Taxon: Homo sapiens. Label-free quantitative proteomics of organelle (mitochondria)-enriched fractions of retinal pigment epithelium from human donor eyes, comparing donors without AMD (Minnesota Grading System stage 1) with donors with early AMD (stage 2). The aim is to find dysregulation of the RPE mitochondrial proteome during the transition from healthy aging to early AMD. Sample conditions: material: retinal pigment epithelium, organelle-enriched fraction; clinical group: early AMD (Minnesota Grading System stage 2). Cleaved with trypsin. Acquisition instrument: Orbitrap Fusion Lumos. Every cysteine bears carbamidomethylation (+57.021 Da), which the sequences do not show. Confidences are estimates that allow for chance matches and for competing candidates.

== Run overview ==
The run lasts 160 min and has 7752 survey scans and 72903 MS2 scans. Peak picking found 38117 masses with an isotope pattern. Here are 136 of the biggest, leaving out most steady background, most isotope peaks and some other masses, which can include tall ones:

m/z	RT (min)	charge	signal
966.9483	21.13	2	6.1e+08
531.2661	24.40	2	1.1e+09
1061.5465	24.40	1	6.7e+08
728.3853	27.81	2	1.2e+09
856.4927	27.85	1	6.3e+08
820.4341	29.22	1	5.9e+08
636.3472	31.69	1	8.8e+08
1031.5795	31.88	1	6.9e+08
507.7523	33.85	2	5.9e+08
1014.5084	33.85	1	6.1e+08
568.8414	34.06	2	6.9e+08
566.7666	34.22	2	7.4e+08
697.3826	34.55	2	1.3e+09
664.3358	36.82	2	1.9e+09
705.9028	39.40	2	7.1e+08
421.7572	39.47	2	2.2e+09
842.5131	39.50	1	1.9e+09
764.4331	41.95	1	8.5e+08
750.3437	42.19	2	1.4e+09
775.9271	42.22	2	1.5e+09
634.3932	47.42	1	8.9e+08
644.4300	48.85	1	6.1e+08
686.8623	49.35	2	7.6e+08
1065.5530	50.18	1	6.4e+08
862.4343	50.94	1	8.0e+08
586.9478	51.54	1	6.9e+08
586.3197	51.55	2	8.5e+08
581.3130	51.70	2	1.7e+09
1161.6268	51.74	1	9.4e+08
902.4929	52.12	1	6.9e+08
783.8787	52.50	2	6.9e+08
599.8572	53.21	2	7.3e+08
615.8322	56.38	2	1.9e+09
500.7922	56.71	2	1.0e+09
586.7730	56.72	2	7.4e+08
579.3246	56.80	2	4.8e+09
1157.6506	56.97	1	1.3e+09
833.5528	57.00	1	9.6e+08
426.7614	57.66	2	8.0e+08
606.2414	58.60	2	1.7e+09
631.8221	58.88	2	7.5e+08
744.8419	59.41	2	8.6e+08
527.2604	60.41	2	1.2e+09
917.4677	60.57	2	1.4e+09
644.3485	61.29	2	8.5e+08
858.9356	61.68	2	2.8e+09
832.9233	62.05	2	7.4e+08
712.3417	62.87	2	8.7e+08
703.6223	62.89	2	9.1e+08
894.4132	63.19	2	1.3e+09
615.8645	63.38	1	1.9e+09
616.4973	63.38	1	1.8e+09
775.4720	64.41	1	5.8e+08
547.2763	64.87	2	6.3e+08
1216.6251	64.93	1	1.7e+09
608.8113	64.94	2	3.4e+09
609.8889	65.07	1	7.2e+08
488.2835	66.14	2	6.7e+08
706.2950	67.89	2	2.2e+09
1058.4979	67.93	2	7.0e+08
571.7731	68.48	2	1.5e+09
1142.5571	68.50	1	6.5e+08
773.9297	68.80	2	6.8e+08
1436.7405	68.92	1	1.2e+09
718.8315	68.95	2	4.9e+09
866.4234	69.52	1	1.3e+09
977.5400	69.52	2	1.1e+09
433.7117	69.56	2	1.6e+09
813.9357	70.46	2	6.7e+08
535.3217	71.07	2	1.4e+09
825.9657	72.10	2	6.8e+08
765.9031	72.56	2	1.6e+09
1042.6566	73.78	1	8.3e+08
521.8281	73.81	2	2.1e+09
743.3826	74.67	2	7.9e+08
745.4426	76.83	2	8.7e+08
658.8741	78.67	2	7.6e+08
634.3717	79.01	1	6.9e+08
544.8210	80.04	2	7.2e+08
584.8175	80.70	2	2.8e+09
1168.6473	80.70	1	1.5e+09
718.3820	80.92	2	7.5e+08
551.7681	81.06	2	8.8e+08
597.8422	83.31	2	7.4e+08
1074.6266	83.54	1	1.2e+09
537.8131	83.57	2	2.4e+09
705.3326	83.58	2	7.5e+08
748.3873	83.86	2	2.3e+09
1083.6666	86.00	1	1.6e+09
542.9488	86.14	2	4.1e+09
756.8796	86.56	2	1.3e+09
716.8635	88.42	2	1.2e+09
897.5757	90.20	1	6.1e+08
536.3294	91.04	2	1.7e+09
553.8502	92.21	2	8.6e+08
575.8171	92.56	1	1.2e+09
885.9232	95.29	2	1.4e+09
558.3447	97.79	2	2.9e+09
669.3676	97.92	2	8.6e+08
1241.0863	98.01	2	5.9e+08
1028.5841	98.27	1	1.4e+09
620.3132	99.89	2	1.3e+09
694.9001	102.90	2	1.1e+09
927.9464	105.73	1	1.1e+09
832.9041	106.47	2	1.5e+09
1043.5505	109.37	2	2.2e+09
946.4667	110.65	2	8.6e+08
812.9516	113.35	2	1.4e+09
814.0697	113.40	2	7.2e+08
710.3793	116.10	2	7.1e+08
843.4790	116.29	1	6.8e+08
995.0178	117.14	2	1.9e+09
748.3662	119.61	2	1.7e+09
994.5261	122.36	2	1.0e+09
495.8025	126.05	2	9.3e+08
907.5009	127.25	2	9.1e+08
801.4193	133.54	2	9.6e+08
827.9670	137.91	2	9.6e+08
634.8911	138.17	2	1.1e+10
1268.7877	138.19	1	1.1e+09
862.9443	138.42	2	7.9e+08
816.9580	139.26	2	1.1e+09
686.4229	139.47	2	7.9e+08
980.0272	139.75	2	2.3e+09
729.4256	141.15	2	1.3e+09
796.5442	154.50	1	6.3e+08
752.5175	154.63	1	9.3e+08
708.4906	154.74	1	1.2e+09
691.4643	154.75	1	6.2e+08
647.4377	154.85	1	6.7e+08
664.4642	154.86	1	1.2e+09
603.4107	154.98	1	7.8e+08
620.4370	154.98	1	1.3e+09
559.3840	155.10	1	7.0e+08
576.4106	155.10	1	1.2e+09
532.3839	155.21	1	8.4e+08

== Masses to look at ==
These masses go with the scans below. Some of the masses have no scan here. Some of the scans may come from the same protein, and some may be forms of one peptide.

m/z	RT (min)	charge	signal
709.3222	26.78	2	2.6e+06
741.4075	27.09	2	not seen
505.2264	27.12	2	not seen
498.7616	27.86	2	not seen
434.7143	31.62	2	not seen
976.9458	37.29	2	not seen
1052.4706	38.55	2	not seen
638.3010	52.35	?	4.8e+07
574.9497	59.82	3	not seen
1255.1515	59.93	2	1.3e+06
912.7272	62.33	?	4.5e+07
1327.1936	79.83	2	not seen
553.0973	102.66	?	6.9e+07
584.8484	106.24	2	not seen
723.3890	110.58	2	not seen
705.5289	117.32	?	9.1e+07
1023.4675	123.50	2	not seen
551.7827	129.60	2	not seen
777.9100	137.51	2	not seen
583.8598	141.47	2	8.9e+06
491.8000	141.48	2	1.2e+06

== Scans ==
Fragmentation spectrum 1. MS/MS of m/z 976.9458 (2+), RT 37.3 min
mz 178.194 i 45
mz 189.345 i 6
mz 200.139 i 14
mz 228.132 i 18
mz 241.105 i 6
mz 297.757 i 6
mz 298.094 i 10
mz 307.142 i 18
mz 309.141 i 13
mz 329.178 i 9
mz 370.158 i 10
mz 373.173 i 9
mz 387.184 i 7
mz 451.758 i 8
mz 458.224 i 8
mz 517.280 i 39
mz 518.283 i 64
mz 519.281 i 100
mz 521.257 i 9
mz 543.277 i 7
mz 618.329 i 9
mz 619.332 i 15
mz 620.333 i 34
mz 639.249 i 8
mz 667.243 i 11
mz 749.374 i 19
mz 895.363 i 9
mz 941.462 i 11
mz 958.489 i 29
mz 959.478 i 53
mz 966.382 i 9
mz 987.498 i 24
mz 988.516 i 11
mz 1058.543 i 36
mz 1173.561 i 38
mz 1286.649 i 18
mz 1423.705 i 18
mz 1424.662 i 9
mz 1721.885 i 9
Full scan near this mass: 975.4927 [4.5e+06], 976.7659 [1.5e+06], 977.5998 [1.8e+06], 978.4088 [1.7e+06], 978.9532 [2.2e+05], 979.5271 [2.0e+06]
What it could be:
1. TMHCHLDAPANAISVCR 0.90
Protein: GATOR2 complex protein WDR24 (WDR24, Q96S15)
Fragment assignments:
mz 178.194 i 45 label ?
mz 189.345 i 6 label ?
mz 200.139 i 14 label ?
mz 228.132 i 18 label ?
mz 241.105 i 6 label ?
mz 297.757 i 6 label ?
mz 298.094 i 10 label ?
mz 307.142 i 18 label ?
mz 309.141 i 13 label ?
mz 329.178 i 9 label ?
mz 370.158 i 10 label b3
mz 373.173 i 9 label ?
mz 387.184 i 7 label ?
mz 451.758 i 8 label ?
mz 458.224 i 8 label ?
mz 517.280 i 39 label ?
mz 518.283 i 64 label ?
mz 519.281 i 100 label ?
mz 521.257 i 9 label y4
mz 543.277 i 7 label ?
mz 618.329 i 9 label ?
mz 619.332 i 15 label ?
mz 620.333 i 34 label ?
mz 639.249 i 8 label a5
mz 667.243 i 11 label b5
mz 749.374 i 19 label ?
mz 895.363 i 9 label b7
mz 941.462 i 11 label ?
mz 958.489 i 29 label ?
mz 959.478 i 53 label ?
mz 966.382 i 9 label b8
mz 987.498 i 24 label y9
mz 988.516 i 11 label ?
mz 1058.543 i 36 label y10
mz 1173.561 i 38 label y11
mz 1286.649 i 18 label y12
mz 1423.705 i 18 label y13
mz 1424.662 i 9 label ?
mz 1721.885 i 9 label ?

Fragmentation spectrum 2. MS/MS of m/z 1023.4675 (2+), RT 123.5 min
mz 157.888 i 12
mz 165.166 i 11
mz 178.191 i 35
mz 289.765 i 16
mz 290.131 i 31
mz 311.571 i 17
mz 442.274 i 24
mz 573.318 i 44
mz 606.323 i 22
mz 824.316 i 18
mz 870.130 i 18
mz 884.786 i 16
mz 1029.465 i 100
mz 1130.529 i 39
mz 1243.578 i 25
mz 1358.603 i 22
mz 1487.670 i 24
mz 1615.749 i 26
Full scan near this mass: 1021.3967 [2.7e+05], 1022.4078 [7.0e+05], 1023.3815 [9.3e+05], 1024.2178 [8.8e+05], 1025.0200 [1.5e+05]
What it could be:
1. WMLGAEDLTPEDDMPIGR 0.90
Protein: Receptor-type tyrosine-protein phosphatase delta (PTPRD, P23468)
Fragment assignments:
mz 157.888 i 12 label ?
mz 165.166 i 11 label ?
mz 178.191 i 35 label ?
mz 289.765 i 16 label ?
mz 290.131 i 31 label a2
mz 311.571 i 17 label ?
mz 442.274 i 24 label y4
mz 573.318 i 44 label y5
mz 606.323 i 22 label ?
mz 824.316 i 18 label ?
mz 870.130 i 18 label ?
mz 884.786 i 16 label ?
mz 1029.465 i 100 label y9
mz 1130.529 i 39 label y10
mz 1243.578 i 25 label b11
mz 1358.603 i 22 label b12
mz 1487.670 i 24 label y13
mz 1615.749 i 26 label y15

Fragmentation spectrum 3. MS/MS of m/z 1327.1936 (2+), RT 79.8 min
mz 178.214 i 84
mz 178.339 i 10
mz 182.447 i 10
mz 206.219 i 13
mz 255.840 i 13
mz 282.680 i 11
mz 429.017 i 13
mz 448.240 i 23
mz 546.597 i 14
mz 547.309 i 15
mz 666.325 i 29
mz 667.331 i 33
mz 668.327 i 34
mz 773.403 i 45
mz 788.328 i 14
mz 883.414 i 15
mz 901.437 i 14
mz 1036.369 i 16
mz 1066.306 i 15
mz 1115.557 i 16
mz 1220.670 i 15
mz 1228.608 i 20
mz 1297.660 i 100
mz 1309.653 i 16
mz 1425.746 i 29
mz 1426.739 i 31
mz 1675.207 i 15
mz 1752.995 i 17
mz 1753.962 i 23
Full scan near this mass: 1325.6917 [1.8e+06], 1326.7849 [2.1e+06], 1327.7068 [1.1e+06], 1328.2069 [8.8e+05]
What it could be:
1. LTGAGGGGCGITLLKPGLEQPEVEATK 0.90
Protein: Mevalonate kinase (MVK, Q03426)
Fragment assignments:
mz 178.214 i 84 label ?
mz 178.339 i 10 label ?
mz 182.447 i 10 label ?
mz 206.219 i 13 label ?
mz 255.840 i 13 label ?
mz 282.680 i 11 label ?
mz 429.017 i 13 label ?
mz 448.240 i 23 label y4
mz 546.597 i 14 label ?
mz 547.309 i 15 label y5
mz 666.325 i 29 label ?
mz 667.331 i 33 label ?
mz 668.327 i 34 label ?
mz 773.403 i 45 label y7
mz 788.328 i 14 label b10
mz 883.414 i 15 label b11-H2O
mz 901.437 i 14 label b11
mz 1036.369 i 16 label ?
mz 1066.306 i 15 label ?
mz 1115.557 i 16 label b13
mz 1220.670 i 15 label ?
mz 1228.608 i 20 label ?
mz 1297.660 i 100 label y12
mz 1309.653 i 16 label ?
mz 1425.746 i 29 label y13
mz 1426.739 i 31 label y13 iso1
mz 1675.207 i 15 label ?
mz 1752.995 i 17 label y16
mz 1753.962 i 23 label ?

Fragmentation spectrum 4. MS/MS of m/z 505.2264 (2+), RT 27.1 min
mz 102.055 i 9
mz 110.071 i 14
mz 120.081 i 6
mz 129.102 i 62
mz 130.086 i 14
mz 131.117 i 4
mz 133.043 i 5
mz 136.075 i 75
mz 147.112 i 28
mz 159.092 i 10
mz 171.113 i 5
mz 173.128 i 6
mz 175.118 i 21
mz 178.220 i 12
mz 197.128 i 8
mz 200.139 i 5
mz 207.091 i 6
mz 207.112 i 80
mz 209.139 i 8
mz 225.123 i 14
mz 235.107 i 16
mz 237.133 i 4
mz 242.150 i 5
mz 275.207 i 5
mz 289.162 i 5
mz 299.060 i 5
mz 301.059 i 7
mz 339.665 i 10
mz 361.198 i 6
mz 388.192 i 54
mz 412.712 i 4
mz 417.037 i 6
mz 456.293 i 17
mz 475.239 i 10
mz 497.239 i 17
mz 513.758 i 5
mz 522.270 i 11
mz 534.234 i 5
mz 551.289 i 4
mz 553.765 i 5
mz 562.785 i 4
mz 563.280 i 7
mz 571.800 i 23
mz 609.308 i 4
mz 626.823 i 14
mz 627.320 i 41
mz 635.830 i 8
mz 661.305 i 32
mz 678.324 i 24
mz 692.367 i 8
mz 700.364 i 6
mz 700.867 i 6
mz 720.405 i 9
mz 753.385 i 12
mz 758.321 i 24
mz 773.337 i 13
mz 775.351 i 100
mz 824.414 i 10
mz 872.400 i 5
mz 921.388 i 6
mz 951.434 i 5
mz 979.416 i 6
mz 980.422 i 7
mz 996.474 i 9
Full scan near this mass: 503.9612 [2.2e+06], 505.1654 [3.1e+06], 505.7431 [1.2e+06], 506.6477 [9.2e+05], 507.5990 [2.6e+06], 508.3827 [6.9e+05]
What it could be:
1. AYNGENWR 0.99
Protein: Cartilage-associated protein (CRTAP, O75718)
Fragment assignments:
mz 102.055 i 9 label imm(E)
mz 110.071 i 14 label ?
mz 120.081 i 6 label ?
mz 129.102 i 62 label ?
mz 130.086 i 14 label ?
mz 131.117 i 4 label ?
mz 133.043 i 5 label ?
mz 136.075 i 75 label imm(Y)
mz 147.112 i 28 label ?
mz 159.092 i 10 label imm(W)
mz 171.113 i 5 label ?
mz 173.128 i 6 label ?
mz 175.118 i 21 label y1
mz 178.220 i 12 label ?
mz 197.128 i 8 label ?
mz 200.139 i 5 label ?
mz 207.091 i 6 label ?
mz 207.112 i 80 label a2
mz 209.139 i 8 label ?
mz 225.123 i 14 label ?
mz 235.107 i 16 label b2
mz 237.133 i 4 label ?
mz 242.150 i 5 label ?
mz 275.207 i 5 label ?
mz 289.162 i 5 label ?
mz 299.060 i 5 label ?
mz 301.059 i 7 label ?
mz 339.665 i 10 label ?
mz 361.198 i 6 label y2
mz 388.192 i 54 label ?
mz 412.712 i 4 label ?
mz 417.037 i 6 label ?
mz 456.293 i 17 label ?
mz 475.239 i 10 label y3
mz 497.239 i 17 label ?
mz 513.758 i 5 label ?
mz 522.270 i 11 label ?
mz 534.234 i 5 label ?
mz 551.289 i 4 label ?
mz 553.765 i 5 label ?
mz 562.785 i 4 label ?
mz 563.280 i 7 label ?
mz 571.800 i 23 label ?
mz 609.308 i 4 label ?
mz 626.823 i 14 label ?
mz 627.320 i 41 label ?
mz 635.830 i 8 label ?
mz 661.305 i 32 label y5
mz 678.324 i 24 label ?
mz 692.367 i 8 label ?
mz 700.364 i 6 label ?
mz 700.867 i 6 label ?
mz 720.405 i 9 label ?
mz 753.385 i 12 label ?
mz 758.321 i 24 label y6-NH3
mz 773.337 i 13 label ?
mz 775.351 i 100 label y6
mz 824.414 i 10 label ?
mz 872.400 i 5 label ?
mz 921.388 i 6 label y7-NH3
mz 951.434 i 5 label ?
mz 979.416 i 6 label ?
mz 980.422 i 7 label ?
mz 996.474 i 9 label ?

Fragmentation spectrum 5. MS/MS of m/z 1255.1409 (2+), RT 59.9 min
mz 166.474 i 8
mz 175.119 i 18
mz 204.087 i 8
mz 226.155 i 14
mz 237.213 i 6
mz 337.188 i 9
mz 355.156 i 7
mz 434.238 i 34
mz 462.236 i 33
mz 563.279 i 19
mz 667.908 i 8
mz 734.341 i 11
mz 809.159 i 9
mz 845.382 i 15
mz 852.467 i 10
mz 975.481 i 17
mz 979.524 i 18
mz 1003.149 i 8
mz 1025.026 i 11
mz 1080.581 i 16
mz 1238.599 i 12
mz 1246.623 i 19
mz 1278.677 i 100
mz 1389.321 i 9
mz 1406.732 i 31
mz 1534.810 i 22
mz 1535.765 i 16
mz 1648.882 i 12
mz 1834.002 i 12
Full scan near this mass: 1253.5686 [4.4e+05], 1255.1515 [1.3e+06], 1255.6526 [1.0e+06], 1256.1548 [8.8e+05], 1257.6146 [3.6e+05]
What it could be:
1. (-17.03)-QPGPVTNGQLQQPTTGAASGGYIKR 0.90
Protein: Synaptosomal-associated protein 23 (SNAP23, O00161)
Fragment assignments:
mz 166.474 i 8 label ?
mz 175.119 i 18 label y1
mz 204.087 i 8 label ?
mz 226.155 i 14 label ?
mz 237.213 i 6 label ?
mz 337.188 i 9 label ?
mz 355.156 i 7 label ?
mz 434.238 i 34 label a5
mz 462.236 i 33 label b5
mz 563.279 i 19 label b6
mz 667.908 i 8 label ?
mz 734.341 i 11 label b8
mz 809.159 i 9 label ?
mz 845.382 i 15 label b9-NH3
mz 852.467 i 10 label ?
mz 975.481 i 17 label b10
mz 979.524 i 18 label y10
mz 1003.149 i 8 label ?
mz 1025.026 i 11 label ?
mz 1080.581 i 16 label y11
mz 1238.599 i 12 label ?
mz 1246.623 i 19 label prec-NH3 2+
mz 1278.677 i 100 label y13
mz 1389.321 i 9 label ?
mz 1406.732 i 31 label y14
mz 1534.810 i 22 label y15
mz 1535.765 i 16 label ?
mz 1648.882 i 12 label ?
mz 1834.002 i 12 label ?

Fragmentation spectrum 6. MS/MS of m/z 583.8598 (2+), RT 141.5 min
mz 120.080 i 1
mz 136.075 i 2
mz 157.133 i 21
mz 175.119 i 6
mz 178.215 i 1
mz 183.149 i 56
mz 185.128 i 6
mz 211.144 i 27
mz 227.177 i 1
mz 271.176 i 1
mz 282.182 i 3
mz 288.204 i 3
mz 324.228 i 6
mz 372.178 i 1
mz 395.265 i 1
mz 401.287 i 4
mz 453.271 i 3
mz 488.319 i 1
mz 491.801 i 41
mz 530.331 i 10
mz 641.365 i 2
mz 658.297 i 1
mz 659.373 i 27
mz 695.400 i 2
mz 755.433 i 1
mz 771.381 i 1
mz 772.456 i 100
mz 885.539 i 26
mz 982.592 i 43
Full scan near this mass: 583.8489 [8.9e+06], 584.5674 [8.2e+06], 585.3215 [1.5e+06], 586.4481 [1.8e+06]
What it could be:
1. ALPILEELLR 0.99
Protein: Protein O-mannosyl-transferase TMTC3 (TMTC3, Q6ZXV5)
Fragment assignments:
mz 120.080 i 1 label ?
mz 136.075 i 2 label ?
mz 157.133 i 21 label a2
mz 175.119 i 6 label y1
mz 178.215 i 1 label ?
mz 183.149 i 56 label int. LP-CO
mz 185.128 i 6 label b2
mz 211.144 i 27 label int. LP
mz 227.177 i 1 label int. IL
mz 271.176 i 1 label y2-NH3
mz 282.182 i 3 label b3
mz 288.204 i 3 label y2
mz 324.228 i 6 label int. LPI
mz 372.178 i 1 label int. LEE
mz 395.265 i 1 label b4
mz 401.287 i 4 label y3
mz 453.271 i 3 label int. PILE
mz 488.319 i 1 label ?
mz 491.801 i 41 label y8 2+
mz 530.331 i 10 label y4
mz 641.365 i 2 label y5-H2O
mz 658.297 i 1 label ?
mz 659.373 i 27 label y5
mz 695.400 i 2 label int. PILEEL
mz 755.433 i 1 label y6-NH3
mz 771.381 i 1 label ?
mz 772.456 i 100 label y6
mz 885.539 i 26 label y7
mz 982.592 i 43 label y8

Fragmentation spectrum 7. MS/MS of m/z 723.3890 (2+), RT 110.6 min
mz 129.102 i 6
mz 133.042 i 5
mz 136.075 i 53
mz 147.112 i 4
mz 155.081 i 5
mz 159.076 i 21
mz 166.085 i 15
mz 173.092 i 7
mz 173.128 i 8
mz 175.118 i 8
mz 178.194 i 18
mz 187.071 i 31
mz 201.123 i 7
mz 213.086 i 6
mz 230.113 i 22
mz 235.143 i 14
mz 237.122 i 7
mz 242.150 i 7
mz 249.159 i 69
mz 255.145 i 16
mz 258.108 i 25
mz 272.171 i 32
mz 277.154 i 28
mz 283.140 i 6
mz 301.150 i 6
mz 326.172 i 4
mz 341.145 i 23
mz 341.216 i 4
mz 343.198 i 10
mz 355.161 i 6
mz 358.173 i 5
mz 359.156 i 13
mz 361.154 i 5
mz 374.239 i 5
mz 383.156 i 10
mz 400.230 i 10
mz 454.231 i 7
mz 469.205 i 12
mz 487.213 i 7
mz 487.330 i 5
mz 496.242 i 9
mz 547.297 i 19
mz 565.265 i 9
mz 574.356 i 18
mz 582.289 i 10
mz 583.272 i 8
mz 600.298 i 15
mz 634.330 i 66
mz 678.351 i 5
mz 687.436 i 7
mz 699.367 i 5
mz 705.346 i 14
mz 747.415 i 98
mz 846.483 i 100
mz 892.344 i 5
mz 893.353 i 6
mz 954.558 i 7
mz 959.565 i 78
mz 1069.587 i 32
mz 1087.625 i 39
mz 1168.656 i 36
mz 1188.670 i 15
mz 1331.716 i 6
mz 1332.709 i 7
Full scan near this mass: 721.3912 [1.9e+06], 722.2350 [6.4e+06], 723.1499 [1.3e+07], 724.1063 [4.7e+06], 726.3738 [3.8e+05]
What it could be:
1. DAATQLVLSFQPR 0.99
Protein: G-protein coupled receptor 143 (GPR143, P51810)
Fragment assignments:
mz 129.102 i 6 label ?
mz 133.042 i 5 label ?
mz 136.075 i 53 label ?
mz 147.112 i 4 label ?
mz 155.081 i 5 label int. AT-H2O
mz 159.076 i 21 label a2
mz 166.085 i 15 label ?
mz 173.092 i 7 label int. AT
mz 173.128 i 8 label int. LS-CO
mz 175.118 i 8 label y1
mz 178.194 i 18 label ?
mz 187.071 i 31 label b2
mz 201.123 i 7 label int. LS
mz 213.086 i 6 label ?
mz 230.113 i 22 label a3
mz 235.143 i 14 label ?
mz 237.122 i 7 label ?
mz 242.150 i 7 label int. QL
mz 249.159 i 69 label ?
mz 255.145 i 16 label y2-NH3
mz 258.108 i 25 label b3
mz 272.171 i 32 label y2
mz 277.154 i 28 label ?
mz 283.140 i 6 label int. ATQ-H2O
mz 301.150 i 6 label int. ATQ
mz 326.172 i 4 label ?
mz 341.145 i 23 label b4-H2O
mz 341.216 i 4 label int. QLV
mz 343.198 i 10 label int. TQL
mz 355.161 i 6 label ?
mz 358.173 i 5 label ?
mz 359.156 i 13 label b4
mz 361.154 i 5 label ?
mz 374.239 i 5 label ?
mz 383.156 i 10 label ?
mz 400.230 i 10 label y3
mz 454.231 i 7 label ?
mz 469.205 i 12 label b5-H2O
mz 487.213 i 7 label b5
mz 487.330 i 5 label ?
mz 496.242 i 9 label ?
mz 547.297 i 19 label y4
mz 565.265 i 9 label ?
mz 574.356 i 18 label ?
mz 582.289 i 10 label b6-H2O
mz 583.272 i 8 label b6-NH3
mz 600.298 i 15 label b6
mz 634.330 i 66 label y5
mz 678.351 i 5 label ?
mz 687.436 i 7 label ?
mz 699.367 i 5 label b7
mz 705.346 i 14 label ?
mz 747.415 i 98 label y6
mz 846.483 i 100 label y7
mz 892.344 i 5 label ?
mz 893.353 i 6 label ?
mz 954.558 i 7 label ?
mz 959.565 i 78 label y8
mz 1069.587 i 32 label ?
mz 1087.625 i 39 label y9
mz 1168.656 i 36 label ?
mz 1188.670 i 15 label y10
mz 1331.716 i 6 label ?
mz 1332.709 i 7 label ?

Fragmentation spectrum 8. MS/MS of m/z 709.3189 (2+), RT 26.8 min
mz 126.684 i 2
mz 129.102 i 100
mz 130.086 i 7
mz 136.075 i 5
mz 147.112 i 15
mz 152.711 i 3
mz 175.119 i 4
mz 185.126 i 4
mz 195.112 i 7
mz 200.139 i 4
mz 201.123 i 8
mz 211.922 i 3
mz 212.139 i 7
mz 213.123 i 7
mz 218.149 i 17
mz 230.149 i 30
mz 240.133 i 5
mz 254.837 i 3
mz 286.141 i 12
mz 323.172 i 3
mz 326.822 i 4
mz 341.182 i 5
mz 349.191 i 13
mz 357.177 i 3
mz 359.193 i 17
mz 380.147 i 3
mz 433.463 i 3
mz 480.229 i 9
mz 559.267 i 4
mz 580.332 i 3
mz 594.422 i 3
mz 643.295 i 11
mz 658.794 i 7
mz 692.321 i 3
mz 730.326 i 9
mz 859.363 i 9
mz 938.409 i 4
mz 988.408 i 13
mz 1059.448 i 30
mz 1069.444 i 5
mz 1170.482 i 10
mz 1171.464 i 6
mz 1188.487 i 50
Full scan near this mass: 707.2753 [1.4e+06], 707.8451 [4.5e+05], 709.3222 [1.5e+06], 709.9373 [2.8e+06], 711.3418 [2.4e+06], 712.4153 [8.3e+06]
What it could be:
1. TKEAEESYMMAK 0.99
Protein: Protein O-mannosyl-transferase TMTC3 (TMTC3, Q6ZXV5)
Fragment assignments:
mz 126.684 i 2 label ?
mz 129.102 i 100 label y1-H2O
mz 130.086 i 7 label y1-NH3
mz 136.075 i 5 label imm(Y)
mz 147.112 i 15 label y1
mz 152.711 i 3 label ?
mz 175.119 i 4 label ?
mz 185.126 i 4 label ?
mz 195.112 i 7 label ?
mz 200.139 i 4 label y2-H2O
mz 201.123 i 8 label y2-NH3
mz 211.922 i 3 label ?
mz 212.139 i 7 label b2-H2O
mz 213.123 i 7 label b2-NH3
mz 218.149 i 17 label y2
mz 230.149 i 30 label b2
mz 240.133 i 5 label ?
mz 254.837 i 3 label ?
mz 286.141 i 12 label ?
mz 323.172 i 3 label ?
mz 326.822 i 4 label ?
mz 341.182 i 5 label b3-H2O
mz 349.191 i 13 label y3
mz 357.177 i 3 label ?
mz 359.193 i 17 label b3
mz 380.147 i 3 label ?
mz 433.463 i 3 label ?
mz 480.229 i 9 label y4
mz 559.267 i 4 label b5
mz 580.332 i 3 label ?
mz 594.422 i 3 label ?
mz 643.295 i 11 label y5
mz 658.794 i 7 label y11 2+
mz 692.321 i 3 label ?
mz 730.326 i 9 label y6
mz 859.363 i 9 label y7
mz 938.409 i 4 label b8
mz 988.408 i 13 label y8
mz 1059.448 i 30 label y9
mz 1069.444 i 5 label b9
mz 1170.482 i 10 label y10-H2O
mz 1171.464 i 6 label y10-NH3
mz 1188.487 i 50 label y10

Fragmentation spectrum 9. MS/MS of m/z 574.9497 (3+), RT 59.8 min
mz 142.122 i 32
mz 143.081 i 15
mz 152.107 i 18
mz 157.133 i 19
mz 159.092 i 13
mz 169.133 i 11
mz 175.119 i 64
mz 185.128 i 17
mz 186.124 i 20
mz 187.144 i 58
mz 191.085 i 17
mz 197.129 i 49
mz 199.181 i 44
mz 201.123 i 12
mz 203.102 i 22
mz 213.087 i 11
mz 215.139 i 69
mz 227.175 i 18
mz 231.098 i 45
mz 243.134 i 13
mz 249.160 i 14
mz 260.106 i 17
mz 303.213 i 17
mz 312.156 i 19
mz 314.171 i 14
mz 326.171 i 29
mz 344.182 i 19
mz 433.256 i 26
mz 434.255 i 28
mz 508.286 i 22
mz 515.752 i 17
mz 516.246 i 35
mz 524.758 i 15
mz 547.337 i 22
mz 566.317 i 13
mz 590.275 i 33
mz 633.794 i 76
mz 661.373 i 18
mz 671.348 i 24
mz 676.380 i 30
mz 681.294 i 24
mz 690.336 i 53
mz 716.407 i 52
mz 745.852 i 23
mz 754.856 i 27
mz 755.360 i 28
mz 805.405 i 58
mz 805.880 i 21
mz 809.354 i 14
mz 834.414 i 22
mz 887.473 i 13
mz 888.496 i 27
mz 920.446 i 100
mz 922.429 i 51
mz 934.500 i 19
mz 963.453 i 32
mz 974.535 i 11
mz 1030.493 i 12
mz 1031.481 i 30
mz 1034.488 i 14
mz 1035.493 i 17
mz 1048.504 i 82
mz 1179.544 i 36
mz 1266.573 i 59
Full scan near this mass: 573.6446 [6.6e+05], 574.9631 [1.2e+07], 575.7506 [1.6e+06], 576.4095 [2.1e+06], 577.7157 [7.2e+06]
What it could be:
1. LTELSMQDEELMKR 0.99
Protein: Mitochondrial import inner membrane translocase subunit Tim10 (TIMM10, P62072)
Fragment assignments:
mz 142.122 i 32 label ?
mz 143.081 i 15 label ?
mz 152.107 i 18 label ?
mz 157.133 i 19 label ?
mz 159.092 i 13 label ?
mz 169.133 i 11 label ?
mz 175.119 i 64 label y1
mz 185.128 i 17 label ?
mz 186.124 i 20 label ?
mz 187.144 i 58 label a2
mz 191.085 i 17 label ?
mz 197.129 i 49 label b2-H2O
mz 199.181 i 44 label ?
mz 201.123 i 12 label int. LS
mz 203.102 i 22 label int. TE-CO
mz 213.087 i 11 label int. TE-H2O
mz 215.139 i 69 label b2
mz 227.175 i 18 label ?
mz 231.098 i 45 label int. TE
mz 243.134 i 13 label int. EL
mz 249.160 i 14 label ?
mz 260.106 i 17 label int. MQ
mz 303.213 i 17 label y2
mz 312.156 i 19 label ?
mz 314.171 i 14 label ?
mz 326.171 i 29 label b3-H2O
mz 344.182 i 19 label b3
mz 433.256 i 26 label ?
mz 434.255 i 28 label y3
mz 508.286 i 22 label ?
mz 515.752 i 17 label y8-H2O 2+
mz 516.246 i 35 label y8-NH3 2+
mz 524.758 i 15 label y8 2+
mz 547.337 i 22 label y4
mz 566.317 i 13 label ?
mz 590.275 i 33 label y9 2+
mz 633.794 i 76 label y10 2+
mz 661.373 i 18 label ?
mz 671.348 i 24 label ?
mz 676.380 i 30 label y5
mz 681.294 i 24 label ?
mz 690.336 i 53 label y11 2+
mz 716.407 i 52 label ?
mz 745.852 i 23 label y12-H2O 2+
mz 754.856 i 27 label y12 2+
mz 755.360 i 28 label y12 2+ iso1
mz 805.405 i 58 label ?
mz 805.880 i 21 label ?
mz 809.354 i 14 label ?
mz 834.414 i 22 label ?
mz 887.473 i 13 label ?
mz 888.496 i 27 label ?
mz 920.446 i 100 label y7
mz 922.429 i 51 label ?
mz 934.500 i 19 label ?
mz 963.453 i 32 label ?
mz 974.535 i 11 label ?
mz 1030.493 i 12 label y8-H2O
mz 1031.481 i 30 label y8-NH3
mz 1034.488 i 14 label ?
mz 1035.493 i 17 label ?
mz 1048.504 i 82 label y8
mz 1179.544 i 36 label y9
mz 1266.573 i 59 label y10

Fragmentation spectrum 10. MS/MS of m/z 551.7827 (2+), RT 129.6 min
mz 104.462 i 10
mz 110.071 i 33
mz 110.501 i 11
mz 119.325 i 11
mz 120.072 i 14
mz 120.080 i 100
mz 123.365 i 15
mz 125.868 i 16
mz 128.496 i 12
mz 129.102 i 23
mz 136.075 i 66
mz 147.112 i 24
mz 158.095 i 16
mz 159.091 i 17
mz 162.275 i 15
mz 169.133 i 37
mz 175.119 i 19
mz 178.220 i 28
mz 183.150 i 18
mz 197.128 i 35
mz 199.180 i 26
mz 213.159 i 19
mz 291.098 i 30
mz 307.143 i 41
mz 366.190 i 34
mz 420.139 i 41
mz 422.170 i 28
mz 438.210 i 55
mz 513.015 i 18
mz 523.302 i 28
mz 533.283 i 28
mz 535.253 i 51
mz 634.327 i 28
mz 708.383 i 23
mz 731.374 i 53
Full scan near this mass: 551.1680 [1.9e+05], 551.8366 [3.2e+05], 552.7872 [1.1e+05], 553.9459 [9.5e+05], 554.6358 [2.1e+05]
What it could be:
1. (-17.03)-QIFPVLDCK 0.99
Protein: ATP-dependent RNA helicase SUPV3L1, mitochondrial (SUPV3L1, Q8IYB8)
Fragment assignments:
mz 104.462 i 10 label ?
mz 110.071 i 33 label ?
mz 110.501 i 11 label ?
mz 119.325 i 11 label ?
mz 120.072 i 14 label ?
mz 120.080 i 100 label imm(F)
mz 123.365 i 15 label ?
mz 125.868 i 16 label ?
mz 128.496 i 12 label ?
mz 129.102 i 23 label y1-H2O
mz 136.075 i 66 label ?
mz 147.112 i 24 label y1
mz 158.095 i 16 label ?
mz 159.091 i 17 label ?
mz 162.275 i 15 label ?
mz 169.133 i 37 label ?
mz 175.119 i 19 label ?
mz 178.220 i 28 label ?
mz 183.150 i 18 label ?
mz 197.128 i 35 label a2
mz 199.180 i 26 label ?
mz 213.159 i 19 label ?
mz 291.098 i 30 label ?
mz 307.143 i 41 label y2
mz 366.190 i 34 label y6 2+
mz 420.139 i 41 label ?
mz 422.170 i 28 label y3
mz 438.210 i 55 label ?
mz 513.015 i 18 label ?
mz 523.302 i 28 label ?
mz 533.283 i 28 label ?
mz 535.253 i 51 label y4
mz 634.327 i 28 label y5
mz 708.383 i 23 label ?
mz 731.374 i 53 label y6

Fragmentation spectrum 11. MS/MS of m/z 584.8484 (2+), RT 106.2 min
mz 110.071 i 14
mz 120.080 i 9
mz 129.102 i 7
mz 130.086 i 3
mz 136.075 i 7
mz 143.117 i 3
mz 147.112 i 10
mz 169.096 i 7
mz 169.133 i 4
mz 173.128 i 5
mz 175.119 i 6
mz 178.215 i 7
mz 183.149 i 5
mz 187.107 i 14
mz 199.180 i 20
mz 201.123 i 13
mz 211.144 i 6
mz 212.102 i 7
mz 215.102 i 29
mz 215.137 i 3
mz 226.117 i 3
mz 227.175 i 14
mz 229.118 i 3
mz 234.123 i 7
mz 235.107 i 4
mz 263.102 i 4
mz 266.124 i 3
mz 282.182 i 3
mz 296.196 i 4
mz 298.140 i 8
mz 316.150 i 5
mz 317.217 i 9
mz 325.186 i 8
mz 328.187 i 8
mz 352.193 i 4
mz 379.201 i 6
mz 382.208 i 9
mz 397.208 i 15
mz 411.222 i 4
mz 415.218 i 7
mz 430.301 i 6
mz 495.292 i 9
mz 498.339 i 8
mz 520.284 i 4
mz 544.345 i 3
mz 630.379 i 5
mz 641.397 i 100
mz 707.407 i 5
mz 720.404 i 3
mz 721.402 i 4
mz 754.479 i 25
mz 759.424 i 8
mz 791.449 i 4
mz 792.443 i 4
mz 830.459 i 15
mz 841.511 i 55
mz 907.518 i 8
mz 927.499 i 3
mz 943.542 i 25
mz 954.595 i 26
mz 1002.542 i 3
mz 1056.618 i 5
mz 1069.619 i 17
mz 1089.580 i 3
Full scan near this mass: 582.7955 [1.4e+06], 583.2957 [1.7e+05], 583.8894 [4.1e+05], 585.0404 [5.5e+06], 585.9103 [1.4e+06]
What it could be:
1. VDLSLPNIGIK 0.99
Protein: Mevalonate kinase (MVK, Q03426)
Fragment assignments:
mz 110.071 i 14 label ?
mz 120.080 i 9 label ?
mz 129.102 i 7 label y1-H2O
mz 130.086 i 3 label y1-NH3
mz 136.075 i 7 label ?
mz 143.117 i 3 label ?
mz 147.112 i 10 label y1
mz 169.096 i 7 label ?
mz 169.133 i 4 label ?
mz 173.128 i 5 label int. LS-CO
mz 175.119 i 6 label ?
mz 178.215 i 7 label ?
mz 183.149 i 5 label int. LP-CO
mz 187.107 i 14 label a2
mz 199.180 i 20 label ?
mz 201.123 i 13 label int. LS
mz 211.144 i 6 label int. LP
mz 212.102 i 7 label int. PN
mz 215.102 i 29 label b2
mz 215.137 i 3 label ?
mz 226.117 i 3 label ?
mz 227.175 i 14 label ?
mz 229.118 i 3 label int. DL
mz 234.123 i 7 label ?
mz 235.107 i 4 label ?
mz 263.102 i 4 label ?
mz 266.124 i 3 label ?
mz 282.182 i 3 label ?
mz 296.196 i 4 label ?
mz 298.140 i 8 label int. DLS-H2O
mz 316.150 i 5 label int. DLS
mz 317.217 i 9 label y3
mz 325.186 i 8 label int. LPN
mz 328.187 i 8 label b3
mz 352.193 i 4 label ?
mz 379.201 i 6 label ?
mz 382.208 i 9 label int. PNIG
mz 397.208 i 15 label b4-H2O
mz 411.222 i 4 label ?
mz 415.218 i 7 label b4
mz 430.301 i 6 label y4
mz 495.292 i 9 label int. PNIGI
mz 498.339 i 8 label ?
mz 520.284 i 4 label ?
mz 544.345 i 3 label y5
mz 630.379 i 5 label ?
mz 641.397 i 100 label y6
mz 707.407 i 5 label ?
mz 720.404 i 3 label ?
mz 721.402 i 4 label ?
mz 754.479 i 25 label y7
mz 759.424 i 8 label ?
mz 791.449 i 4 label ?
mz 792.443 i 4 label ?
mz 830.459 i 15 label ?
mz 841.511 i 55 label y8
mz 907.518 i 8 label ?
mz 927.499 i 3 label ?
mz 943.542 i 25 label ?
mz 954.595 i 26 label y9
mz 1002.542 i 3 label ?
mz 1056.618 i 5 label ?
mz 1069.619 i 17 label y10
mz 1089.580 i 3 label ?

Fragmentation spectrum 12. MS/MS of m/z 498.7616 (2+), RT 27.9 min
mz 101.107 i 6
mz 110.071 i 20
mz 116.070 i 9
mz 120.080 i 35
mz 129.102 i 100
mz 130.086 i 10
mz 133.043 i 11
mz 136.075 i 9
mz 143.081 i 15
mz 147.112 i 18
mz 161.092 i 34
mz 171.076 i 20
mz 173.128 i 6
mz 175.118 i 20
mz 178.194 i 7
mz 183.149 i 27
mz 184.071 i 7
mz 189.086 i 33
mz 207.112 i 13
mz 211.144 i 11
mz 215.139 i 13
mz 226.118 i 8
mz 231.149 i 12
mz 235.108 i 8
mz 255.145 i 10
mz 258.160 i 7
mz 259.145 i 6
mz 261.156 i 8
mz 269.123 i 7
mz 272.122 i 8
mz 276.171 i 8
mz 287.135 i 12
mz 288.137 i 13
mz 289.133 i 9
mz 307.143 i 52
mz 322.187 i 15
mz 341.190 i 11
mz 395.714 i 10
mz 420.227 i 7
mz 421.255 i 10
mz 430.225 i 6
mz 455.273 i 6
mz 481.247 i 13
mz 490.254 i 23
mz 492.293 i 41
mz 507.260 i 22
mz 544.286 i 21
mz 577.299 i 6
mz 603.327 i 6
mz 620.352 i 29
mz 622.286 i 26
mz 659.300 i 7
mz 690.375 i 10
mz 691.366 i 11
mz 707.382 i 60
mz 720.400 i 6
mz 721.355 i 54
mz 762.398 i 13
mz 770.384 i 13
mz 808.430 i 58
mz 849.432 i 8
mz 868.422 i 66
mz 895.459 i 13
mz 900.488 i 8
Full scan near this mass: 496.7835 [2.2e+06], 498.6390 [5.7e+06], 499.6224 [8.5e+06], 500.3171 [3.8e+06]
What it could be:
1. KFVDSICK 0.99
Protein: Transmembrane protein 135 (TMEM135, Q86UB9)
Fragment assignments:
mz 101.107 i 6 label a1
mz 110.071 i 20 label ?
mz 116.070 i 9 label ?
mz 120.080 i 35 label imm(F)
mz 129.102 i 100 label y1-H2O
mz 130.086 i 10 label y1-NH3
mz 133.043 i 11 label imm(C(cam))
mz 136.075 i 9 label ?
mz 143.081 i 15 label ?
mz 147.112 i 18 label y1
mz 161.092 i 34 label ?
mz 171.076 i 20 label ?
mz 173.128 i 6 label ?
mz 175.118 i 20 label ?
mz 178.194 i 7 label ?
mz 183.149 i 27 label ?
mz 184.071 i 7 label ?
mz 189.086 i 33 label ?
mz 207.112 i 13 label ?
mz 211.144 i 11 label ?
mz 215.139 i 13 label ?
mz 226.118 i 8 label ?
mz 231.149 i 12 label ?
mz 235.108 i 8 label ?
mz 255.145 i 10 label ?
mz 258.160 i 7 label b2-H2O
mz 259.145 i 6 label b2-NH3
mz 261.156 i 8 label ?
mz 269.123 i 7 label ?
mz 272.122 i 8 label ?
mz 276.171 i 8 label b2
mz 287.135 i 12 label ?
mz 288.137 i 13 label ?
mz 289.133 i 9 label y2-H2O
mz 307.143 i 52 label y2
mz 322.187 i 15 label ?
mz 341.190 i 11 label ?
mz 395.714 i 10 label ?
mz 420.227 i 7 label y3
mz 421.255 i 10 label ?
mz 430.225 i 6 label ?
mz 455.273 i 6 label ?
mz 481.247 i 13 label ?
mz 490.254 i 23 label prec-NH3 2+
mz 492.293 i 41 label ?
mz 507.260 i 22 label y4
mz 544.286 i 21 label ?
mz 577.299 i 6 label b5
mz 603.327 i 6 label ?
mz 620.352 i 29 label ?
mz 622.286 i 26 label y5
mz 659.300 i 7 label ?
mz 690.375 i 10 label b6
mz 691.366 i 11 label ?
mz 707.382 i 60 label ?
mz 720.400 i 6 label ?
mz 721.355 i 54 label y6
mz 762.398 i 13 label ?
mz 770.384 i 13 label ?
mz 808.430 i 58 label ?
mz 849.432 i 8 label ?
mz 868.422 i 66 label y7
mz 895.459 i 13 label ?
mz 900.488 i 8 label ?

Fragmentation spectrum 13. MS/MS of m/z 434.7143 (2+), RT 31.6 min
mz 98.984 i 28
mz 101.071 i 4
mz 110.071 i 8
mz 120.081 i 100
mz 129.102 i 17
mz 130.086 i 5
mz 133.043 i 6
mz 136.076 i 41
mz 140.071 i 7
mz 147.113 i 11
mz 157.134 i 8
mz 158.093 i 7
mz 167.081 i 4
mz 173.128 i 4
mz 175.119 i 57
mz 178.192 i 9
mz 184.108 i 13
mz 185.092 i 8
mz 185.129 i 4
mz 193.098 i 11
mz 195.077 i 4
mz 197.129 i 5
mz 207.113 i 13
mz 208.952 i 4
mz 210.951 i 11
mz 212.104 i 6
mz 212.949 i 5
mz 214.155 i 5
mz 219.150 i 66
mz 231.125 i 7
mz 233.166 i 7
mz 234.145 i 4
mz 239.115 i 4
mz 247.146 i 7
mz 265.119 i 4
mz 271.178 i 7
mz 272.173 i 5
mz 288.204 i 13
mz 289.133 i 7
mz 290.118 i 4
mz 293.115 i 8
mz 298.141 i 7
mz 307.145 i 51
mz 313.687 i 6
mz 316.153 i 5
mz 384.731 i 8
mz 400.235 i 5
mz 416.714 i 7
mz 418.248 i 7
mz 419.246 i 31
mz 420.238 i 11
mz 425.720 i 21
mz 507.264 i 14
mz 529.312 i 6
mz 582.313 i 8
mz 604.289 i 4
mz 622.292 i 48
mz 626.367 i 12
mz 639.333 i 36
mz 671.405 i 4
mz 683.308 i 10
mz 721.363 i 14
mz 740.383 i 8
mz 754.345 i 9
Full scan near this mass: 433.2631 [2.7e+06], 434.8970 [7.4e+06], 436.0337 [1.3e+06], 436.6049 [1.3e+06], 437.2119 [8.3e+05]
Compared with scan 12, the neutral mass is about 128.09 Da lighter. The peaks in common include scan 12's y1, y2, y3, y4, y5 and y6.
What it could be:
1. FVDSICK 0.99
Protein: Transmembrane protein 135 (TMEM135, Q86UB9)
Fragment assignments:
mz 98.984 i 28 label ?
mz 101.071 i 4 label ?
mz 110.071 i 8 label ?
mz 120.081 i 100 label imm(F)
mz 129.102 i 17 label y1-H2O
mz 130.086 i 5 label y1-NH3
mz 133.043 i 6 label imm(C(cam))
mz 136.076 i 41 label ?
mz 140.071 i 7 label ?
mz 147.113 i 11 label y1
mz 157.134 i 8 label ?
mz 158.093 i 7 label ?
mz 167.081 i 4 label ?
mz 173.128 i 4 label ?
mz 175.119 i 57 label ?
mz 178.192 i 9 label ?
mz 184.108 i 13 label ?
mz 185.092 i 8 label ?
mz 185.129 i 4 label ?
mz 193.098 i 11 label ?
mz 195.077 i 4 label ?
mz 197.129 i 5 label ?
mz 207.113 i 13 label ?
mz 208.952 i 4 label ?
mz 210.951 i 11 label ?
mz 212.104 i 6 label ?
mz 212.949 i 5 label ?
mz 214.155 i 5 label ?
mz 219.150 i 66 label a2
mz 231.125 i 7 label ?
mz 233.166 i 7 label ?
mz 234.145 i 4 label ?
mz 239.115 i 4 label ?
mz 247.146 i 7 label b2
mz 265.119 i 4 label ?
mz 271.178 i 7 label ?
mz 272.173 i 5 label ?
mz 288.204 i 13 label ?
mz 289.133 i 7 label y2-H2O
mz 290.118 i 4 label y2-NH3
mz 293.115 i 8 label ?
mz 298.141 i 7 label int. DSI-H2O
mz 307.145 i 51 label y2
mz 313.687 i 6 label ?
mz 316.153 i 5 label int. DSI
mz 384.731 i 8 label ?
mz 400.235 i 5 label ?
mz 416.714 i 7 label ?
mz 418.248 i 7 label ?
mz 419.246 i 31 label ?
mz 420.238 i 11 label y3
mz 425.720 i 21 label prec-H2O 2+
mz 507.264 i 14 label y4
mz 529.312 i 6 label ?
mz 582.313 i 8 label ?
mz 604.289 i 4 label y5-H2O
mz 622.292 i 48 label y5
mz 626.367 i 12 label ?
mz 639.333 i 36 label ?
mz 671.405 i 4 label ?
mz 683.308 i 10 label ?
mz 721.363 i 14 label y6
mz 740.383 i 8 label ?
mz 754.345 i 9 label ?

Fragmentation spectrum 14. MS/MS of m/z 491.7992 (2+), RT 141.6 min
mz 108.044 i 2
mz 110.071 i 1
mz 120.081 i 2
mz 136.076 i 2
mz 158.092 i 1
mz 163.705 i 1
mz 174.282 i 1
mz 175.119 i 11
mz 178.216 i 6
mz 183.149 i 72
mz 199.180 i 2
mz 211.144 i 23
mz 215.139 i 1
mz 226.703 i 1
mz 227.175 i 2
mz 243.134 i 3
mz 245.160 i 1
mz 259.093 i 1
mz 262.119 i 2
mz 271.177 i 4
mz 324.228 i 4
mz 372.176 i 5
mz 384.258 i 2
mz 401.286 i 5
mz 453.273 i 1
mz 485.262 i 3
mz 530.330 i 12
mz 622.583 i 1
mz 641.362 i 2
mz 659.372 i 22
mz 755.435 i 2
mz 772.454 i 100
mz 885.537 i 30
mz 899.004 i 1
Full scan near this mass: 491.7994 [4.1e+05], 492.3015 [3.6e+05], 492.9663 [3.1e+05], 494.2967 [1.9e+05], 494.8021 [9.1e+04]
Relative to scan 6, this peptide measures about 184.12 Da lighter. The peaks in common include that scan's y1, y3, y4, y5, y6 and y7. Shifted by that mass: that scan's b4 to 211.144 (b2 here).
What it could be:
1. PILEELLR 0.99
Protein: Protein O-mannosyl-transferase TMTC3 (TMTC3, Q6ZXV5)
Fragment assignments:
mz 108.044 i 2 label ?
mz 110.071 i 1 label ?
mz 120.081 i 2 label ?
mz 136.076 i 2 label ?
mz 158.092 i 1 label y1-NH3
mz 163.705 i 1 label ?
mz 174.282 i 1 label ?
mz 175.119 i 11 label y1
mz 178.216 i 6 label ?
mz 183.149 i 72 label a2
mz 199.180 i 2 label int. IL-CO
mz 211.144 i 23 label b2
mz 215.139 i 1 label int. LE-CO
mz 226.703 i 1 label ?
mz 227.175 i 2 label int. IL
mz 243.134 i 3 label int. LE
mz 245.160 i 1 label ?
mz 259.093 i 1 label int. EE
mz 262.119 i 2 label ?
mz 271.177 i 4 label y2-NH3
mz 324.228 i 4 label b3
mz 372.176 i 5 label int. LEE
mz 384.258 i 2 label y3-NH3
mz 401.286 i 5 label y3
mz 453.273 i 1 label b4
mz 485.262 i 3 label int. ILEE
mz 530.330 i 12 label y4
mz 622.583 i 1 label ?
mz 641.362 i 2 label y5-H2O
mz 659.372 i 22 label y5
mz 755.435 i 2 label y6-NH3
mz 772.454 i 100 label y6
mz 885.537 i 30 label y7
mz 899.004 i 1 label ?

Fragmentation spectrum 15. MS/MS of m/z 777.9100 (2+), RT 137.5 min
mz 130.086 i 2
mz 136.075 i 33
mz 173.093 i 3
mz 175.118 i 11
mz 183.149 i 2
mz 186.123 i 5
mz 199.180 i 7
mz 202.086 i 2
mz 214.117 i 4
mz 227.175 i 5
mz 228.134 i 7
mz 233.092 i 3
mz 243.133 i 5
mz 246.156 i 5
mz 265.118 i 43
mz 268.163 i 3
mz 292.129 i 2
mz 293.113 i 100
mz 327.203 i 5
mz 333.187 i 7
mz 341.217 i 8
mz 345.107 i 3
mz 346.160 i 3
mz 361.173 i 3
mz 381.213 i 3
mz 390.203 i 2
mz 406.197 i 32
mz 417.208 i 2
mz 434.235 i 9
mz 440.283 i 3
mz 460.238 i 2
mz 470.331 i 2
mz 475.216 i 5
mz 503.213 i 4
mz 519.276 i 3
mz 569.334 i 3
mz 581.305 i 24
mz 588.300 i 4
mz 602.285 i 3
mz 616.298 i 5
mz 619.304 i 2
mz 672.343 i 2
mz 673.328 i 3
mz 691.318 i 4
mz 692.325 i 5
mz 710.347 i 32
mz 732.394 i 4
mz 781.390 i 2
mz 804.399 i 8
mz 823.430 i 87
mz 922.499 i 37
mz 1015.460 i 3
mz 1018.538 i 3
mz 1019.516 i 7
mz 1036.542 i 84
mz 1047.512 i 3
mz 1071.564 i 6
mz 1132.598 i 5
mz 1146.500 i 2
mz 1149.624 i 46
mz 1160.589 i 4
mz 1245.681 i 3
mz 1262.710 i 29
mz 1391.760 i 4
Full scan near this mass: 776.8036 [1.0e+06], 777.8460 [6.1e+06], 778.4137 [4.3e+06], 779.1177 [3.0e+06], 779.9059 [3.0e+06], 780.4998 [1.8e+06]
What it could be:
1. YELLNVLEFTSAR 0.99
Protein: Phospholipid-transporting ATPase IA (ATP8A1, Q9Y2Q0)
Fragment assignments:
mz 130.086 i 2 label ?
mz 136.075 i 33 label imm(Y)
mz 173.093 i 3 label ?
mz 175.118 i 11 label y1
mz 183.149 i 2 label ?
mz 186.123 i 5 label int. NV-CO
mz 199.180 i 7 label int. LL-CO
mz 202.086 i 2 label ?
mz 214.117 i 4 label int. NV
mz 227.175 i 5 label int. LL
mz 228.134 i 7 label int. LN
mz 233.092 i 3 label ?
mz 243.133 i 5 label int. EL
mz 246.156 i 5 label y2
mz 265.118 i 43 label a2
mz 268.163 i 3 label ?
mz 292.129 i 2 label ?
mz 293.113 i 100 label b2
mz 327.203 i 5 label int. LNV
mz 333.187 i 7 label y3
mz 341.217 i 8 label int. LLN
mz 345.107 i 3 label ?
mz 346.160 i 3 label ?
mz 361.173 i 3 label ?
mz 381.213 i 3 label ?
mz 390.203 i 2 label int. LEF
mz 406.197 i 32 label b3
mz 417.208 i 2 label y4-NH3
mz 434.235 i 9 label y4
mz 440.283 i 3 label int. LLNV
mz 460.238 i 2 label ?
mz 470.331 i 2 label ?
mz 475.216 i 5 label ?
mz 503.213 i 4 label ?
mz 519.276 i 3 label b4
mz 569.334 i 3 label ?
mz 581.305 i 24 label y5
mz 588.300 i 4 label ?
mz 602.285 i 3 label ?
mz 616.298 i 5 label b5-NH3
mz 619.304 i 2 label ?
mz 672.343 i 2 label ?
mz 673.328 i 3 label ?
mz 691.318 i 4 label ?
mz 692.325 i 5 label ?
mz 710.347 i 32 label y6
mz 732.394 i 4 label b6
mz 781.390 i 2 label ?
mz 804.399 i 8 label ?
mz 823.430 i 87 label y7
mz 922.499 i 37 label y8
mz 1015.460 i 3 label ?
mz 1018.538 i 3 label y9-H2O
mz 1019.516 i 7 label y9-NH3
mz 1036.542 i 84 label y9
mz 1047.512 i 3 label ?
mz 1071.564 i 6 label ?
mz 1132.598 i 5 label y10-NH3
mz 1146.500 i 2 label ?
mz 1149.624 i 46 label y10
mz 1160.589 i 4 label ?
mz 1245.681 i 3 label y11-NH3
mz 1262.710 i 29 label y11
mz 1391.760 i 4 label y12

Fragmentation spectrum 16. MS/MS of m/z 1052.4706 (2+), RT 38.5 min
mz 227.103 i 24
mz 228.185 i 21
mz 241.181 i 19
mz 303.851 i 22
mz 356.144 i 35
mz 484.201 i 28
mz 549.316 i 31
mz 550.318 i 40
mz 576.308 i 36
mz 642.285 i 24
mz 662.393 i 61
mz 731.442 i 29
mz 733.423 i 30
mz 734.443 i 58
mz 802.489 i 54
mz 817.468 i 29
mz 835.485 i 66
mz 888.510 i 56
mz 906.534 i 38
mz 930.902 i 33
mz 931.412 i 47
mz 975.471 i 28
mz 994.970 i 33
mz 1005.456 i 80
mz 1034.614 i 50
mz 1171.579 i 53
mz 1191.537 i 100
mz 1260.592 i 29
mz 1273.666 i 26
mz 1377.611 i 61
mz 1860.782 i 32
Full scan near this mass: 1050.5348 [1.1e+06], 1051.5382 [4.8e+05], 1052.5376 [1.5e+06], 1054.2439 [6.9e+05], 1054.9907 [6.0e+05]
What it could be:
1. DKPEEQWWNAEDSEGKR 0.90
Protein: Adapter molecule crk (CRK, P46108)
Fragment assignments:
mz 227.103 i 24 label b2-NH3
mz 228.185 i 21 label ?
mz 241.181 i 19 label ?
mz 303.851 i 22 label ?
mz 356.144 i 35 label int. PEE
mz 484.201 i 28 label int. PEEQ
mz 549.316 i 31 label ?
mz 550.318 i 40 label ?
mz 576.308 i 36 label y5
mz 642.285 i 24 label ?
mz 662.393 i 61 label ?
mz 731.442 i 29 label ?
mz 733.423 i 30 label ?
mz 734.443 i 58 label ?
mz 802.489 i 54 label ?
mz 817.468 i 29 label ?
mz 835.485 i 66 label ?
mz 888.510 i 56 label ?
mz 906.534 i 38 label ?
mz 930.902 i 33 label y15 2+
mz 931.412 i 47 label y15 2+ iso1
mz 975.471 i 28 label ?
mz 994.970 i 33 label ?
mz 1005.456 i 80 label y9
mz 1034.614 i 50 label ?
mz 1171.579 i 53 label ?
mz 1191.537 i 100 label y10
mz 1260.592 i 29 label ?
mz 1273.666 i 26 label ?
mz 1377.611 i 61 label y11
mz 1860.782 i 32 label y15

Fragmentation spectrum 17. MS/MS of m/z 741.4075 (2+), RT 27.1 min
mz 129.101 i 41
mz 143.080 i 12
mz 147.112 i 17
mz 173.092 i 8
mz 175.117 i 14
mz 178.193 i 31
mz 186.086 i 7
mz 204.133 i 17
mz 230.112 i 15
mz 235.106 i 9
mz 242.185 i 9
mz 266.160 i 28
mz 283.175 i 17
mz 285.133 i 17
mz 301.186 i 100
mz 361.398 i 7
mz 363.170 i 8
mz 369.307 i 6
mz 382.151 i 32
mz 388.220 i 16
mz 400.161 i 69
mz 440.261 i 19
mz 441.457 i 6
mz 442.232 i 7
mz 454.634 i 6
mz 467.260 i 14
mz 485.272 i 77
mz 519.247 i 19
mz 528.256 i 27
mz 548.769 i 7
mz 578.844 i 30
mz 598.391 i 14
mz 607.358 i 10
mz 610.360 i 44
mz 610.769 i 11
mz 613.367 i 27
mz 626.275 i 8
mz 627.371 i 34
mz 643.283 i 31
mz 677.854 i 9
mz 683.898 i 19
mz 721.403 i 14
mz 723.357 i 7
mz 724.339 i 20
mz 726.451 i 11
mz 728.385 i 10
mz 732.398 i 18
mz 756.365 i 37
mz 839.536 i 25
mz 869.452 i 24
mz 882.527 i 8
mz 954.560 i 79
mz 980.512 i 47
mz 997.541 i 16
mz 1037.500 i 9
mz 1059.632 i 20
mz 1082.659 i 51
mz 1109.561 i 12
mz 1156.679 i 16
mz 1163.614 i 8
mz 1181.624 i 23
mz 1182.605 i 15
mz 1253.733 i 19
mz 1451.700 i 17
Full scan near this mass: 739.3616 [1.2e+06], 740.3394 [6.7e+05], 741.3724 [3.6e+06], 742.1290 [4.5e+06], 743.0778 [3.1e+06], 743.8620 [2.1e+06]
What it could be:
1. DFHKDILKPSPGK 0.99
Protein: Sodium- and chloride-dependent taurine transporter (SLC6A6, P31641)
Fragment assignments:
mz 129.101 i 41 label y1-H2O
mz 143.080 i 12 label ?
mz 147.112 i 17 label y1
mz 173.092 i 8 label ?
mz 175.117 i 14 label ?
mz 178.193 i 31 label ?
mz 186.086 i 7 label ?
mz 204.133 i 17 label y2
mz 230.112 i 15 label ?
mz 235.106 i 9 label a2
mz 242.185 i 9 label int. LK
mz 266.160 i 28 label int. HK
mz 283.175 i 17 label y3-H2O
mz 285.133 i 17 label int. FH
mz 301.186 i 100 label y3
mz 361.398 i 7 label ?
mz 363.170 i 8 label ?
mz 369.307 i 6 label ?
mz 382.151 i 32 label b3-H2O
mz 388.220 i 16 label y4
mz 400.161 i 69 label b3
mz 440.261 i 19 label ?
mz 441.457 i 6 label ?
mz 442.232 i 7 label ?
mz 454.634 i 6 label ?
mz 467.260 i 14 label y5-H2O
mz 485.272 i 77 label y5
mz 519.247 i 19 label ?
mz 528.256 i 27 label b4
mz 548.769 i 7 label ?
mz 578.844 i 30 label ?
mz 598.391 i 14 label ?
mz 607.358 i 10 label ?
mz 610.360 i 44 label y11 2+
mz 610.769 i 11 label ?
mz 613.367 i 27 label y6
mz 626.275 i 8 label ?
mz 627.371 i 34 label ?
mz 643.283 i 31 label b5
mz 677.854 i 9 label ?
mz 683.898 i 19 label y12 2+
mz 721.403 i 14 label ?
mz 723.357 i 7 label ?
mz 724.339 i 20 label ?
mz 726.451 i 11 label y7
mz 728.385 i 10 label ?
mz 732.398 i 18 label prec-H2O 2+
mz 756.365 i 37 label b6
mz 839.536 i 25 label y8
mz 869.452 i 24 label b7
mz 882.527 i 8 label ?
mz 954.560 i 79 label y9
mz 980.512 i 47 label b8-NH3
mz 997.541 i 16 label b8
mz 1037.500 i 9 label ?
mz 1059.632 i 20 label ?
mz 1082.659 i 51 label y10
mz 1109.561 i 12 label ?
mz 1156.679 i 16 label ?
mz 1163.614 i 8 label b10-H2O
mz 1181.624 i 23 label b10
mz 1182.605 i 15 label ?
mz 1253.733 i 19 label ?
mz 1451.700 i 17 label ?
Likely co-fragmented peptide: TQPPPKLPVGPSHK (2+), giving b2 (230.112), y7 (721.403), y10 (1059.632), y11 (1156.679), y12 (1253.733)

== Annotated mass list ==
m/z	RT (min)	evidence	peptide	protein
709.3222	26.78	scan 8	TKEAEESYMMAK	TMTC3
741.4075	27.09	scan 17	DFHKDILKPSPGK	SLC6A6
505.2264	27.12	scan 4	AYNGENWR	CRTAP
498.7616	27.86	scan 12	KFVDSICK	TMEM135
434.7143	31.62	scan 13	FVDSICK	TMEM135
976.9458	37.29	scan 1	TMHCHLDAPANAISVCR	WDR24
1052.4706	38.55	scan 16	DKPEEQWWNAEDSEGKR	CRK
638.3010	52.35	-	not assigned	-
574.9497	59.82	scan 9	LTELSMQDEELMKR	TIMM10
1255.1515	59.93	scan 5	(-17.03)-QPGPVTNGQLQQPTTGAASGGYIKR	SNAP23
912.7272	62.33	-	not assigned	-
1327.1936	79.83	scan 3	LTGAGGGGCGITLLKPGLEQPEVEATK	MVK
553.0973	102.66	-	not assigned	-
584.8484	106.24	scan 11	VDLSLPNIGIK	MVK
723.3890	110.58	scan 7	DAATQLVLSFQPR	GPR143
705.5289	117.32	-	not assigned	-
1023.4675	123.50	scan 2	WMLGAEDLTPEDDMPIGR	PTPRD
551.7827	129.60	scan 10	(-17.03)-QIFPVLDCK	SUPV3L1
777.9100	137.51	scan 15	YELLNVLEFTSAR	ATP8A1
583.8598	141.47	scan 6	ALPILEELLR	TMTC3
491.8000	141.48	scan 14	PILEELLR	TMTC3

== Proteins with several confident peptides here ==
- Scans 3 and 11: 2 peptides of Mevalonate kinase (MVK, Q03426). These scans cover residues 49-59 and 331-357 of its 396 residues.
- Scans 6, 8 and 14: 3 peptides of Protein O-mannosyl-transferase TMTC3 (TMTC3, Q6ZXV5). These scans cover residues 496-507 and 722-731 of its 915 residues.
- Scans 12 and 13: 2 peptides of Transmembrane protein 135 (TMEM135, Q86UB9). These scans cover residues 228-235 of its 458 residues.